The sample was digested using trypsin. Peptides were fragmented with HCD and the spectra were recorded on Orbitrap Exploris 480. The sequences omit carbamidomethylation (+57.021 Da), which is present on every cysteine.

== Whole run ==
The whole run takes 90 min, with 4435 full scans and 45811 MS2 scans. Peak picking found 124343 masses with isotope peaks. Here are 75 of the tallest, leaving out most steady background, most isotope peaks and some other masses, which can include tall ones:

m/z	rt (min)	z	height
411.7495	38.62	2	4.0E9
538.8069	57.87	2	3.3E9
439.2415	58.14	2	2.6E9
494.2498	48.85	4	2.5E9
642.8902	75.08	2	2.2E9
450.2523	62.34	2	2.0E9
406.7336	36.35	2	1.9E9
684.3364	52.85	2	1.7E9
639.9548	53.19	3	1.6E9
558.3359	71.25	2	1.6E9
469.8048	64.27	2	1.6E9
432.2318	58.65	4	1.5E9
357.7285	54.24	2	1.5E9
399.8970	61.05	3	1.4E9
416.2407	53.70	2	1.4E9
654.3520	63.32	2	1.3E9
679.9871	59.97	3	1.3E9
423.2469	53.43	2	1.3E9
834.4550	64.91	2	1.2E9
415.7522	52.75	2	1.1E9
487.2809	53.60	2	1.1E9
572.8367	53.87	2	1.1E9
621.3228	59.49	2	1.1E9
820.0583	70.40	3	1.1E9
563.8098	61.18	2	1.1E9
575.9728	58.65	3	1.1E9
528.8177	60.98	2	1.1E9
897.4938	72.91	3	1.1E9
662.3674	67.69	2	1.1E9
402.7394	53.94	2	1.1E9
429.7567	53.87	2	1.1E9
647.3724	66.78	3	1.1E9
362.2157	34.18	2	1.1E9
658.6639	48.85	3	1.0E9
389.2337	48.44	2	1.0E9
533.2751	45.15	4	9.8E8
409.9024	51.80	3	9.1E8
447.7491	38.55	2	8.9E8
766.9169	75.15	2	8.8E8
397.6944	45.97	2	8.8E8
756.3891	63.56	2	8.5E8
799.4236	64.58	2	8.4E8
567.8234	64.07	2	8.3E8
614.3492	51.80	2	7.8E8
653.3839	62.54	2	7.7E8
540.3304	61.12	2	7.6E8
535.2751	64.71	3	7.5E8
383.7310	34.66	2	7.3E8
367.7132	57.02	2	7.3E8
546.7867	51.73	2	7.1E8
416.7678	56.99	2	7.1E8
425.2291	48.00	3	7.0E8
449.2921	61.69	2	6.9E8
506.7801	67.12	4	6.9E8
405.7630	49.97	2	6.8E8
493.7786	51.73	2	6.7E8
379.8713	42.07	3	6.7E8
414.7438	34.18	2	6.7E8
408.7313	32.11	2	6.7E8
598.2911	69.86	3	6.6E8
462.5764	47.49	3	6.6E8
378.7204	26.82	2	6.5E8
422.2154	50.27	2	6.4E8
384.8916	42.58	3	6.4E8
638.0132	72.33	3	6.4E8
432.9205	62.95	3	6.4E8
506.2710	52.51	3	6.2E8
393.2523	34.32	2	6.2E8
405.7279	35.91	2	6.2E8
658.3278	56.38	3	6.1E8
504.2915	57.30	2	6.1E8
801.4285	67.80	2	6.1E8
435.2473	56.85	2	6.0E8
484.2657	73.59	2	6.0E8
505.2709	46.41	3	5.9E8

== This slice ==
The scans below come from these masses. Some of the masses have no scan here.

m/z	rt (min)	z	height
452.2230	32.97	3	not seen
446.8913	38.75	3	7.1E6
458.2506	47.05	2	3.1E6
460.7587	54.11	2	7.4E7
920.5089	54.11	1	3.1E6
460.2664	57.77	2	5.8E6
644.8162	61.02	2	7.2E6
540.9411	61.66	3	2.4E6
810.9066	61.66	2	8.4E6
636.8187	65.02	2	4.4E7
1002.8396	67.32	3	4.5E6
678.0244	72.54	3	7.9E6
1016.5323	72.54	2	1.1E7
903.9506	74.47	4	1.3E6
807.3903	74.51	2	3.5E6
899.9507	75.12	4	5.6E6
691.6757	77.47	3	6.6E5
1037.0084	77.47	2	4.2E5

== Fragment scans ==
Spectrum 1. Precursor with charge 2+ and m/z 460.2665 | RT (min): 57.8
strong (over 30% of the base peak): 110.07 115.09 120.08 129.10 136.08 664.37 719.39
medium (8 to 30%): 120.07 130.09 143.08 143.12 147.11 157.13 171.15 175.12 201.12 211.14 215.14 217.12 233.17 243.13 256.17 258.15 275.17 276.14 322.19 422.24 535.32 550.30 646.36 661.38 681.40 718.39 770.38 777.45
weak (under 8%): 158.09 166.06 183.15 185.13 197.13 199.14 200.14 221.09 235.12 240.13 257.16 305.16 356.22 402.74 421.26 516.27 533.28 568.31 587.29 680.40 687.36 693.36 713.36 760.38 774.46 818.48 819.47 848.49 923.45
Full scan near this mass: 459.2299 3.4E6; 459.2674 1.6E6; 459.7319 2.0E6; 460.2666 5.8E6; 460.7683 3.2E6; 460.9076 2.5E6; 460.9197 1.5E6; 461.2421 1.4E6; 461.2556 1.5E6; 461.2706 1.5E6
What each peak is: 147.11 y1+ +K; 275.17 y2+ +Q; 422.24 y3+ +F; 535.32 y4+ +L; 664.37 y5+ +E; 777.45 y6+ +L; 848.49 y7+ +A; 143.08 b2+ +AA; 256.17 b3+ +L; 129.10 y1-H2O+; 130.09 y1-NH3+; 257.16 y2-H2O+; 258.15 y2-NH3+; 646.36 y5-H2O+; 115.09 a2+; 356.22 int. LEL; 120.08 Imm-F
Suggested sequence: AALELFQK
Chance of being right: 99%

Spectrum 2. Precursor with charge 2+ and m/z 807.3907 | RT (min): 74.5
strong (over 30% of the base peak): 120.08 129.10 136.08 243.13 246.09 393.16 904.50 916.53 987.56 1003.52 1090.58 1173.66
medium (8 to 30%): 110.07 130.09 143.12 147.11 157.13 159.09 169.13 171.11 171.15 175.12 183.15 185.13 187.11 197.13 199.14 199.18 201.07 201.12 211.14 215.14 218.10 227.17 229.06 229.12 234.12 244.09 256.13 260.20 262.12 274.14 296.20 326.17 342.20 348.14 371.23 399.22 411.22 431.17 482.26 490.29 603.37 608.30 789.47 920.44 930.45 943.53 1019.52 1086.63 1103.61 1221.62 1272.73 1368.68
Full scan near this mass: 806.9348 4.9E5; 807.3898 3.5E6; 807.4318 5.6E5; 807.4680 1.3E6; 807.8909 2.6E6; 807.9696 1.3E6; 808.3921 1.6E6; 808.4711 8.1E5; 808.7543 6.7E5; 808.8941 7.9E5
What each peak is: 147.11 y1+ +K; 260.20 y2+ +L; 490.29 y4+ +TE; 603.37 y5+ +I; 789.47 y7+ +SV; 904.50 y8+ +D; 1090.58 y9+ +W; 1221.62 y10+ +M; 1368.68 y11+ +F; 246.09 b2+ +MN; 393.16 b3+ +F; 129.10 y1-H2O+; 130.09 y1-NH3+; 371.23 y3-H2O+; 229.06 b2-NH3+; 218.10 a2+; 120.08 Imm-F; 159.09 Imm-W
Suggested sequence: MNFMWDSVITELK
Chance of being right: 99%
Probable second peptide in the scan: IEVVSVAPLFAEAIR [z=2] - 175.12 y1+; 243.13 b2+; 342.20 b3+; 916.53 y8+; 987.56 y9+; 1086.63 y10+; 1173.66 y11+; 1272.73 y12+

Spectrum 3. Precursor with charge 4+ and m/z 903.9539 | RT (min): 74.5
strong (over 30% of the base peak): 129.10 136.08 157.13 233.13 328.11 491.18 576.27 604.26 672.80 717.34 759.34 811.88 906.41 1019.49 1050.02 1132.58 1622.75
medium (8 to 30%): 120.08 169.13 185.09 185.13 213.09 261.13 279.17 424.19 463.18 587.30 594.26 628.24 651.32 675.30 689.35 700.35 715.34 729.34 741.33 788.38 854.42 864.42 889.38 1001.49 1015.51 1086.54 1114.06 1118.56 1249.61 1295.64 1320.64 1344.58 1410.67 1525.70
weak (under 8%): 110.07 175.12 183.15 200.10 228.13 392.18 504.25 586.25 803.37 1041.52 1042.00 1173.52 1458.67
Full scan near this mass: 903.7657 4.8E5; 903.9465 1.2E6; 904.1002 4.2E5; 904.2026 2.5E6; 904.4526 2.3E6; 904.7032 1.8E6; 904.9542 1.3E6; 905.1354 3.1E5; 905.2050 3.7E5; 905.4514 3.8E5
What each peak is: 175.12 y1+ +R; 504.25 y5+; 651.32 y6+ +F; 788.38 y7+ +H; 1015.51 y9+ +IN; 1086.54 y10+ +A; 1249.61 y11+ +Y; 1320.64 y12+ +A; 1001.49 y19++; 1050.02 y20++ +P; 700.35 y20+++; 1114.06 y21++ +K; 261.13 b2+ +M[Oxidation]I; 424.19 b3+ +Y; 233.13 a2+; 110.07 Imm-H; 120.08 Imm-F; 136.08 Imm-Y
Suggested sequence: M[Oxidation]IYFDNSATTLIKPPEVGEAVAYAINHFGNASR
Chance of being right: 90%

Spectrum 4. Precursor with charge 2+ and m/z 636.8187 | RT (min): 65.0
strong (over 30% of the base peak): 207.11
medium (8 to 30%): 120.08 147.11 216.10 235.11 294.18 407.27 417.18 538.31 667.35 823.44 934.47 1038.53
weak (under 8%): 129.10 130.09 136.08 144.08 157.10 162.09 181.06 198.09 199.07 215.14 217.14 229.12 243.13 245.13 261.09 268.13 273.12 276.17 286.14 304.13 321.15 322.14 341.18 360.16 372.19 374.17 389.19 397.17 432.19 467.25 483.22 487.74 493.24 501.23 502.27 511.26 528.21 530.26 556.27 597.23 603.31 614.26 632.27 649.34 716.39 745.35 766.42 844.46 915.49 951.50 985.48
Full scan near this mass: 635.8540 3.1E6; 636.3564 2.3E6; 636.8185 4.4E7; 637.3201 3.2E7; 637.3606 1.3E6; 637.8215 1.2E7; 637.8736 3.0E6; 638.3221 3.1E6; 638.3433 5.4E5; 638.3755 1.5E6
What each peak is: 147.11 y1+ +K; 294.18 y2+ +F; 407.27 y3+ +I; 538.31 y4+ +M; 667.35 y5+ +E; 766.42 y6+ +V; 823.44 y7+ +G; 951.50 y8+ +Q; 1038.53 y9+ +S; 235.11 b2+ +SF; 322.14 b3+ +S; 129.10 y1-H2O+; 130.09 y1-NH3+; 276.17 y2-H2O+; 649.34 y5-H2O+; 934.47 y8-NH3+; 467.25 y8-H2O++; 511.26 y9-NH3++; 304.13 b3-H2O+; 432.19 b4-H2O+; 207.11 a2+; 157.10 int. GV; 198.09 int. SQ-H2O; 216.10 int. SQ; 217.14 int. MI-CO; 229.12 int. VE; 245.13 int. MI; 261.09 int. EM; 268.13 int. GVE-H2O; 273.12 int. SQG; 286.14 int. GVE; 360.16 int. VEM; 372.19 int. SQGV; 374.17 int. EMI; 417.18 int. GVEM; 120.08 Imm-F
Suggested sequence: SFSQGVEMIFK
Chance of being right: 99%

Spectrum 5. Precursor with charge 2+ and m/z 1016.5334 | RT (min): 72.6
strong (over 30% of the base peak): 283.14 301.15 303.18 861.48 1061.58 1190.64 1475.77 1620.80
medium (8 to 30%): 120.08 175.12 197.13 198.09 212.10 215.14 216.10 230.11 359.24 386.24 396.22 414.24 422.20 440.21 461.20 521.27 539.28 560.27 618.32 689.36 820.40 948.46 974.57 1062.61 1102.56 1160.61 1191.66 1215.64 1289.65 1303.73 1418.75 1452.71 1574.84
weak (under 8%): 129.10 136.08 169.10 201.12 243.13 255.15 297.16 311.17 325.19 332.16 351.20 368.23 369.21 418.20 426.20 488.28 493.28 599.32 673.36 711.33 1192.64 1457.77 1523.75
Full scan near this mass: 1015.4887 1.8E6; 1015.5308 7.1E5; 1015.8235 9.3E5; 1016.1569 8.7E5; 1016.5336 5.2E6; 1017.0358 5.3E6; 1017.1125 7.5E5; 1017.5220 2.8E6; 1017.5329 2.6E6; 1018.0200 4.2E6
What each peak is: 175.12 y1+ +R; 359.24 y3+ +AI; 488.28 y4+ +E; 861.48 y7+ +PYL; 974.57 y8+ +L; 1190.64 y10+ +ES; 1303.73 y11+ +I; 1418.75 y12+ +D; 1475.77 y13+ +G; 1574.84 y14+ +V; 243.13 b2+ +EI; 1457.77 y13-H2O+; 440.21 b5-H2O+; 539.28 b6-H2O+; 711.33 b8-H2O+; 215.14 a2+; 198.09 int. GGT-H2O; 216.10 int. GGT; 136.08 Imm-Y
Suggested sequence: EIGGTVGDIESLPYLEAIR
Chance of being right: 99%

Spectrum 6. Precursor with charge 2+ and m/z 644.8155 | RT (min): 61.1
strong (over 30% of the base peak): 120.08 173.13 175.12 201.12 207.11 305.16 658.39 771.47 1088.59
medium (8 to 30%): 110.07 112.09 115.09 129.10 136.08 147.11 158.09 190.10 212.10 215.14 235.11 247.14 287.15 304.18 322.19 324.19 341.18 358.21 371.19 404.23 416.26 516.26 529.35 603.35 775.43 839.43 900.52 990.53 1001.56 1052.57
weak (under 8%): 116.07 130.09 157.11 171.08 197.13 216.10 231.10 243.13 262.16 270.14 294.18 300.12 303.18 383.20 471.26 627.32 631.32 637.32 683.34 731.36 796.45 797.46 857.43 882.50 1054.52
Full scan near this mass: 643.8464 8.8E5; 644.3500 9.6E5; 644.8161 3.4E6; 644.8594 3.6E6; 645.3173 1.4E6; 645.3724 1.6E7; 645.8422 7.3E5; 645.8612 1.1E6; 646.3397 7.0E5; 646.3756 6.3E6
Against scan 4, the neutral mass is about 15.99 Da heavier. Recurring here: that scan's b2+, y1+ and y2+. Moved by the same mass: that scan's y5+ to 683.34, y7+ to 839.43, y9+ to 1054.52.
What each peak is: 147.11 y1+ +K; 294.18 y2+ +F; 683.34 y5+ +EM[Oxidation]I; 839.43 y7+ +GV; 1054.52 y9+ +SQ; 235.11 b2+ +SF; 129.10 y1-H2O+; 130.09 y1-NH3+; 775.43 y7-CH4SO+; 990.53 y9-CH4SO+; 207.11 a2+; 120.08 Imm-F
Suggested sequence: SFSQGVEM[Oxidation]IFK
Chance of being right: 98%

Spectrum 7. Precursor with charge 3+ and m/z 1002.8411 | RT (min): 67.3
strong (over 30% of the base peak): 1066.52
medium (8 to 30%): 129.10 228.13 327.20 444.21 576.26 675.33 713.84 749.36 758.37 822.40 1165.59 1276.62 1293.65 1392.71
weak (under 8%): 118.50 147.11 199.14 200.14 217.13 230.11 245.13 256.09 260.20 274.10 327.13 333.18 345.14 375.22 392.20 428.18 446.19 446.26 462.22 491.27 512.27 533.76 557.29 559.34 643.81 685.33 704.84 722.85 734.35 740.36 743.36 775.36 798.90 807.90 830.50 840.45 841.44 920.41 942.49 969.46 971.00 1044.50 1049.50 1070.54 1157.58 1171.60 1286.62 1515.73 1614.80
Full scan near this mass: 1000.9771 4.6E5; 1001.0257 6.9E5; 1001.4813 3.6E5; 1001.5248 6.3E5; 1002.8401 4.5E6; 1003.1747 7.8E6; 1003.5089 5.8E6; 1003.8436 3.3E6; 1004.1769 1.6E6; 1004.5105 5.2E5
What each peak is: 147.11 y1+ +K; 333.18 y3+ +GE; 462.22 y4+ +E; 576.26 y5+ +N; 675.33 y6+ +V; 822.40 y7+ +F; 969.46 y8+ +F; 1066.52 y9+ +P; 533.76 y9++; 1165.59 y10+ +V; 1293.65 y11+ +Q; 1392.71 y12+ +V; 274.10 b3+ +GDT; 345.14 b4+ +A; 446.19 b5+ +T; 775.36 b9+; 1044.50 b12+ +PAT; 1157.58 b13+ +L; 1286.62 b14+ +E; 643.81 b14++; 722.85 b16++ +TG; 1515.73 b17+ +A; 758.37 b17++; 1614.80 b18+ +V; 807.90 b18++; 971.00 b21++ +VQV; 129.10 y1-H2O+; 444.21 y4-H2O+; 1049.50 y9-NH3+; 1276.62 y11-NH3+; 256.09 b3-H2O+; 327.13 b4-H2O+; 428.18 b5-H2O+; 685.33 b15-H2O++; 713.84 b16-H2O++; 749.36 b17-H2O++; 798.90 b18-H2O++; 199.14 int. VV; 200.14 int. VQ-CO; 217.13 int. PF-CO; 228.13 int. VQ; 230.11 int. ATG; 245.13 int. PF; 327.20 int. VVQ; 392.20 int. PFF; 491.27 int. VPFF; 512.27 int. PATLE; 734.35 int. PFFVNE
Suggested sequence: GDTATGGSKPATLETGAVVQVPFFVNEGEK
Chance of being right: 99%

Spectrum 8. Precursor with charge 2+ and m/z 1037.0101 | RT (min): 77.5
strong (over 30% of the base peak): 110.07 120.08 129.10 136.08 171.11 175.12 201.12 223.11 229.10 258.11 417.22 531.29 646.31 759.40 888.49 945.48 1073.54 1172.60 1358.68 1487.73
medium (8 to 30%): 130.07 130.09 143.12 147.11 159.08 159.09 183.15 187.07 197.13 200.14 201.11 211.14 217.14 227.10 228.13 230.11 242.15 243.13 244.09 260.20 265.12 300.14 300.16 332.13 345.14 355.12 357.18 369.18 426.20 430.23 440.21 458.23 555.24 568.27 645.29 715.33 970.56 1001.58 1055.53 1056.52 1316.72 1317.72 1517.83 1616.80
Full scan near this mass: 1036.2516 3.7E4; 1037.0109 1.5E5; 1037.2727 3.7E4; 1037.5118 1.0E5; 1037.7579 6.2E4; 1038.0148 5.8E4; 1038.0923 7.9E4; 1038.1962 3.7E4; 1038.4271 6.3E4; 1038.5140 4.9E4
What each peak is: 175.12 y1+ +R; 531.29 y4+ +EQV; 646.31 y5+ +D; 759.40 y6+ +L; 945.48 y7+ +W; 1073.54 y8+ +Q; 1172.60 y9+ +V; 1358.68 y10+ +W; 1487.73 y11+ +E; 159.08 b2+ +TG; 345.14 b4+ +EG; 458.23 b5+ +L; 715.33 b7+ +QE; 1055.53 y8-H2O+; 1056.52 y8-NH3+; 440.21 b5-H2O+; 568.27 b6-H2O+; 430.23 a5+; 244.09 int. GEG; 300.16 int. EGL; 357.18 int. EQV; 159.09 Imm-W
Suggested sequence: TGEGLQEWVQWLDEQVR
Chance of being right: 99%

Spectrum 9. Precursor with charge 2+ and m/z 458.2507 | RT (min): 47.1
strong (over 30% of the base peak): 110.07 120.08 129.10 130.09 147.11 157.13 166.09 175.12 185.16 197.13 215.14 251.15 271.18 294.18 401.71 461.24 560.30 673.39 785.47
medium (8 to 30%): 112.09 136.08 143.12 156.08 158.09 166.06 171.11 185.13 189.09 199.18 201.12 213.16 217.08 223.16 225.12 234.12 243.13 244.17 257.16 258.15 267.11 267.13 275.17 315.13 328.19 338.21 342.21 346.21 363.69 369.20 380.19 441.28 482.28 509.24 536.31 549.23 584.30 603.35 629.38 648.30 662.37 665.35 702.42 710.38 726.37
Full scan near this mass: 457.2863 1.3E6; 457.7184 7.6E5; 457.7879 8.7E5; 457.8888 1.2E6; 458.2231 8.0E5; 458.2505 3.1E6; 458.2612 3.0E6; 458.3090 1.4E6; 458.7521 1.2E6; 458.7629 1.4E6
What each peak is: 147.11 y1+ +K; 294.18 y2+ +F; 536.31 y4+ +LE; 665.35 y5+ +E; 401.71 y6++ +H; 251.15 b2+ +LH; 380.19 b3+ +E; 129.10 y1-H2O+; 130.09 y1-NH3+; 223.16 a2+; 509.24 int. HELE; 110.07 Imm-H; 120.08 Imm-F
Suggested sequence: LHELEFK
Chance of being right: 95%

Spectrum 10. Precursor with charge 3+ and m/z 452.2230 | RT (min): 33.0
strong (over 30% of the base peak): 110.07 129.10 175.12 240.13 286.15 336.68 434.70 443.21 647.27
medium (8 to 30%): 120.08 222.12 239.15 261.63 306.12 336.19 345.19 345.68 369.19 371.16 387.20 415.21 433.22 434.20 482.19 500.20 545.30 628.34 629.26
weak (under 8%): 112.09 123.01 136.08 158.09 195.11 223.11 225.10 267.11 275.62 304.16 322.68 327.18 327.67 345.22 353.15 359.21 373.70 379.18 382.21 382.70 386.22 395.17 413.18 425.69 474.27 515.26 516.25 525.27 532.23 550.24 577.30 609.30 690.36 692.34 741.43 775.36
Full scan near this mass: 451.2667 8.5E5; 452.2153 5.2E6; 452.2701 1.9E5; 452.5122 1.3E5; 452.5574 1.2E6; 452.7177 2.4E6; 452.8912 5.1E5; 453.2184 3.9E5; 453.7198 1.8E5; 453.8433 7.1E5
What each peak is: 175.12 y1+ +R; 345.22 y3+ +AV; 474.27 y4+ +E; 545.30 y5+ +A; 692.34 y6+ +M[Oxidation]; 515.26 y9++ +SHL; 609.30 y11++ +ST; 225.10 b2+ +HS; 413.18 b4+ +TS; 550.24 b5+ +H; 275.62 b5++; 158.09 y1-NH3+; 628.34 y6-CH4SO+; 577.30 y11-CH4SO++; 395.17 b4-H2O+; 532.23 b5-H2O+; 110.07 Imm-H; 112.09 Imm-R-NH3
Suggested sequence: HSTSHLM[Oxidation]AEAVR
Chance of being right: 99%

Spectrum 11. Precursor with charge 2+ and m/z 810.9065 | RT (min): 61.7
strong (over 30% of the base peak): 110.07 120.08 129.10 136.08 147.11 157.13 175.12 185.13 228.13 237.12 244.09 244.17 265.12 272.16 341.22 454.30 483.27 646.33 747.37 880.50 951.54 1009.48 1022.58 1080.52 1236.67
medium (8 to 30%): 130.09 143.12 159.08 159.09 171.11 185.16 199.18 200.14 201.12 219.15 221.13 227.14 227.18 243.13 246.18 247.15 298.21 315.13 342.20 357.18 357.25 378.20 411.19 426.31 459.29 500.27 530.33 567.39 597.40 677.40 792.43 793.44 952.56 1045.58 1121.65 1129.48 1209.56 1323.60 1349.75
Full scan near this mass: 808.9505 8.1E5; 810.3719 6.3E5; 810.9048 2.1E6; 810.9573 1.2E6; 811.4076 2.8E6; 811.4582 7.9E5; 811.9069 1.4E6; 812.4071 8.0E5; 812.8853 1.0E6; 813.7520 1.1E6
What each peak is: 147.11 y1+ +K; 246.18 y2+ +V; 459.29 y4+ +NV; 530.33 y5+ +A; 677.40 y6+ +F; 792.43 y7+ +D; 1009.48 y9+ +GC; 1080.52 y10+ +A; 1209.56 y11+ +E; 1323.60 y12+ +N; 185.13 b2+ +AI; 298.21 b3+ +L; 129.10 y1-H2O+; 130.09 y1-NH3+; 157.13 a2+; 315.13 int. NEA; 341.22 int. ILN; 357.18 int. LNE; 120.08 Imm-F
Suggested sequence: AILNEAGCDFANVVK
Chance of being right: 99%

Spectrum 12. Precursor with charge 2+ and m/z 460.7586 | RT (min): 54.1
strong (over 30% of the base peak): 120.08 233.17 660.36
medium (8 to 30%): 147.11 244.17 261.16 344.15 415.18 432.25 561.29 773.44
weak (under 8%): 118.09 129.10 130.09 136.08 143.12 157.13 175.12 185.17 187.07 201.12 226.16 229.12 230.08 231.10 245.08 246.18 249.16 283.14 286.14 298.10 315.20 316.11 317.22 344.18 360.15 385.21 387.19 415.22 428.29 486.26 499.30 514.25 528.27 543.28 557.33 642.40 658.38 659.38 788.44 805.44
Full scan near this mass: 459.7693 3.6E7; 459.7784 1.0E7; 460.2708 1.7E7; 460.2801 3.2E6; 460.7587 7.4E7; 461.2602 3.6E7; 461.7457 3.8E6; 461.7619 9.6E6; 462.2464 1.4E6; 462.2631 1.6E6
What each peak is: 147.11 y1+ +K; 246.18 y2+ +V; 317.22 y3+ +A; 432.25 y4+ +D; 561.29 y5+ +E; 660.36 y6+ +V; 773.44 y7+ +L; 261.16 b2+ +FL; 129.10 y1-H2O+; 130.09 y1-NH3+; 415.22 y4-NH3+; 543.28 y5-H2O+; 233.17 a2+; 187.07 int. DA; 201.12 int. VE-CO; 229.12 int. VE; 245.08 int. ED; 286.14 int. DAV; 298.10 int. EDA-H2O; 316.11 int. EDA; 344.15 int. VED; 415.18 int. VEDA; 120.08 Imm-F
Suggested sequence: FLVEDAVK
Chance of being right: 99%
Probable second peptide in the scan: LFTEIAPK [z=2] - 244.17 y2+; 315.20 y3+; 428.29 y4+; 557.33 y5+; 658.38 y6+; 805.44 y7+

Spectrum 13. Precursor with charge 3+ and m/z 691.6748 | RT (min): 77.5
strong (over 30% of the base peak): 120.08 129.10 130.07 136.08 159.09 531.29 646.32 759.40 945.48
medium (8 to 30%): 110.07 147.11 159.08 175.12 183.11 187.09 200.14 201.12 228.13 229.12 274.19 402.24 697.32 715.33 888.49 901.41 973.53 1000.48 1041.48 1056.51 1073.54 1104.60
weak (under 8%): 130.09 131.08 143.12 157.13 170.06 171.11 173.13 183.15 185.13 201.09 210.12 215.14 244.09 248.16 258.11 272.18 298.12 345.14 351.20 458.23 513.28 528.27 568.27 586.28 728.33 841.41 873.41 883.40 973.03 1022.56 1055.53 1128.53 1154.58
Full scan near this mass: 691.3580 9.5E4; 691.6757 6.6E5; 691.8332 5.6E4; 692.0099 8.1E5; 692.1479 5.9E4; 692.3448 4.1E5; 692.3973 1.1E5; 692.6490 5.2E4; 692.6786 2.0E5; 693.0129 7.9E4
The same neutral mass as scan 8, in a different charge state and at about the same time. The peaks in common include scan 8's b5+, b7+, y1+, y4+, y5+, y6+, y7+ and y8+.
What each peak is: 175.12 y1+ +R; 274.19 y2+ +V; 402.24 y3+ +Q; 531.29 y4+ +E; 646.32 y5+ +D; 759.40 y6+ +L; 945.48 y7+ +W; 1073.54 y8+ +Q; 159.08 b2+ +TG; 345.14 b4+ +EG; 458.23 b5+ +L; 586.28 b6+ +Q; 715.33 b7+ +E; 901.41 b8+ +W; 1000.48 b9+ +V; 1128.53 b10+ +Q; 513.28 y4-H2O+; 1055.53 y8-H2O+; 1056.51 y8-NH3+; 528.27 y8-H2O++; 568.27 b6-H2O+; 697.32 b7-H2O+; 883.40 b8-H2O+; 131.08 a2+; 873.41 a8+; 143.12 int. GL-CO; 171.11 int. GL; 200.14 int. VQ-CO; 201.12 int. LD-CO; 228.13 int. VQ; 229.12 int. LD; 244.09 int. GEG; 258.11 int. QE; 159.09 Imm-W
Suggested sequence: TGEGLQEWVQWLDEQVR
Chance of being right: 99%

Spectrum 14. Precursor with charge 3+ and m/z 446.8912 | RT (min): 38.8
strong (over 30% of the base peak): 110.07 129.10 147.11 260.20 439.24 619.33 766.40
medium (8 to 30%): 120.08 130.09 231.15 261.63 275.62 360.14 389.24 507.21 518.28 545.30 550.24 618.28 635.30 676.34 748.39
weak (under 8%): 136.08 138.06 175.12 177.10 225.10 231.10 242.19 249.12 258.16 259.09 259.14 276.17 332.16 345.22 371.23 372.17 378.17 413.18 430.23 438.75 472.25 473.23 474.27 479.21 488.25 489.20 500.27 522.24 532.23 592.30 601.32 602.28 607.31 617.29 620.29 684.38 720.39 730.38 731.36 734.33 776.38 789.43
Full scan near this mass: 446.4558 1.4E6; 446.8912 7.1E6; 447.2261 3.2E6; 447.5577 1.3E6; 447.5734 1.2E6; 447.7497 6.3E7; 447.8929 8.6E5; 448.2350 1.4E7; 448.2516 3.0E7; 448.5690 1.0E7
Relative to scan 10, this peptide measures about 16.00 Da lighter. Shared peaks include scan 10's b2+, b4+, b5+, b5++, y1+, y3+, y4+ and y5+. Moved by the same mass: that scan's y6+ to 676.34.
What each peak is: 175.12 y1+ +R; 345.22 y3+ +AV; 474.27 y4+ +E; 545.30 y5+ +A; 676.34 y6+ +M; 789.43 y7+ +L; 225.10 b2+ +HS; 413.18 b4+ +TS; 550.24 b5+ +H; 275.62 b5++; 332.16 b6++ +L; 592.30 y11-H2O++; 532.23 b5-H2O+; 522.24 a5+; 110.07 Imm-H
Suggested sequence: HSTSHLMAEAVR
Chance of being right: 99%
Probable second peptide in the scan: KFTEELK [z=2] - 147.11 y1+; 260.20 y2+; 276.17 b2+; 389.24 y3+; 518.28 y4+; 619.33 y5+; 635.30 b5+; 748.39 b6+; 766.40 y6+

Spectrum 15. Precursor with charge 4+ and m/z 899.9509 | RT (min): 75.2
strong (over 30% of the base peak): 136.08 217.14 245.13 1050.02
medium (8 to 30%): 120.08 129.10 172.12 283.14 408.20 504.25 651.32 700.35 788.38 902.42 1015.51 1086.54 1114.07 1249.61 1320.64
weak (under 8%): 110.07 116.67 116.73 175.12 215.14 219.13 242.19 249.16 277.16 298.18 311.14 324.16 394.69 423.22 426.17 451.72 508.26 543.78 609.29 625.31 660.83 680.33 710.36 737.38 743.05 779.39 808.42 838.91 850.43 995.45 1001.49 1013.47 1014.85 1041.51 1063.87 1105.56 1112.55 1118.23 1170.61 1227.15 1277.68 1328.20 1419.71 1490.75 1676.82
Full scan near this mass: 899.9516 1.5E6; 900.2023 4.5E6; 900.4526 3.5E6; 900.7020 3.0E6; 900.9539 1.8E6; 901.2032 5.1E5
Against scan 3, this peptide measures about 16.01 Da lighter. The peaks in common include that scan's y9+, y10+, y11+, y12+, y19++, y20++, y20+++ and y21++.
What each peak is: 175.12 y1+ +R; 504.25 y5+; 651.32 y6+ +F; 788.38 y7+ +H; 394.69 y7++; 902.42 y8+ +N; 451.72 y8++; 1015.51 y9+ +I; 508.26 y9++; 1086.54 y10+ +A; 543.78 y10++; 1249.61 y11+ +Y; 625.31 y11++; 1320.64 y12+ +A; 660.83 y12++; 1419.71 y13+ +V; 710.36 y13++; 1490.75 y14+ +A; 1676.82 y16+ +GE; 838.91 y16++; 1001.49 y19++ +PEV; 1050.02 y20++ +P; 700.35 y20+++; 1114.07 y21++ +K; 743.05 y21+++; 1170.61 y22++ +I; 1227.15 y23++ +L; 1277.68 y24++ +T; 1328.20 y25++ +T; 1014.85 y29+++; 1063.87 y30+++ +F; 1118.23 y31+++ +Y; 245.13 b2+ +MI; 408.20 b3+ +Y; 1112.55 b31+++; 1041.51 y20-NH3++; 1105.56 y21-NH3++; 217.14 a2+; 215.14 int. TL; 242.19 int. IK; 249.16 int. IY-CO; 277.16 int. IY; 283.14 int. YF-CO; 311.14 int. YF; 324.16 int. PPE; 423.22 int. PPEV; 426.17 int. YFD; 609.29 int. PPEVGE; 110.07 Imm-H; 120.08 Imm-F; 136.08 Imm-Y
Suggested sequence: MIYFDNSATTLIKPPEVGEAVAYAINHFGNASR
Chance of being right: 99%

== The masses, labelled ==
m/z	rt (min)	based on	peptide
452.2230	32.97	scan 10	HSTSHLM[Oxidation]AEAVR
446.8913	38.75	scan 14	HSTSHLMAEAVR
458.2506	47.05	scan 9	LHELEFK
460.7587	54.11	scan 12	FLVEDAVK
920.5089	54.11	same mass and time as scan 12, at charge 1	FLVEDAVK
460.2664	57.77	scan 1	AALELFQK
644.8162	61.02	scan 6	SFSQGVEM[Oxidation]IFK
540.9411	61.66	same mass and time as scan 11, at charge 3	AILNEAGCDFANVVK
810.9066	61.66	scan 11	AILNEAGCDFANVVK
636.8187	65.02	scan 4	SFSQGVEMIFK
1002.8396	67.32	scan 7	GDTATGGSKPATLETGAVVQVPFFVNEGEK
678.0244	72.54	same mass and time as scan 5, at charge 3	EIGGTVGDIESLPYLEAIR
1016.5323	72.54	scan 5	EIGGTVGDIESLPYLEAIR
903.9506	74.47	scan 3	M[Oxidation]IYFDNSATTLIKPPEVGEAVAYAINHFGNASR
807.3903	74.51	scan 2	MNFMWDSVITELK
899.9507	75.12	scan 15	MIYFDNSATTLIKPPEVGEAVAYAINHFGNASR
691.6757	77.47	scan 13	TGEGLQEWVQWLDEQVR
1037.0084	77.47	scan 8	TGEGLQEWVQWLDEQVR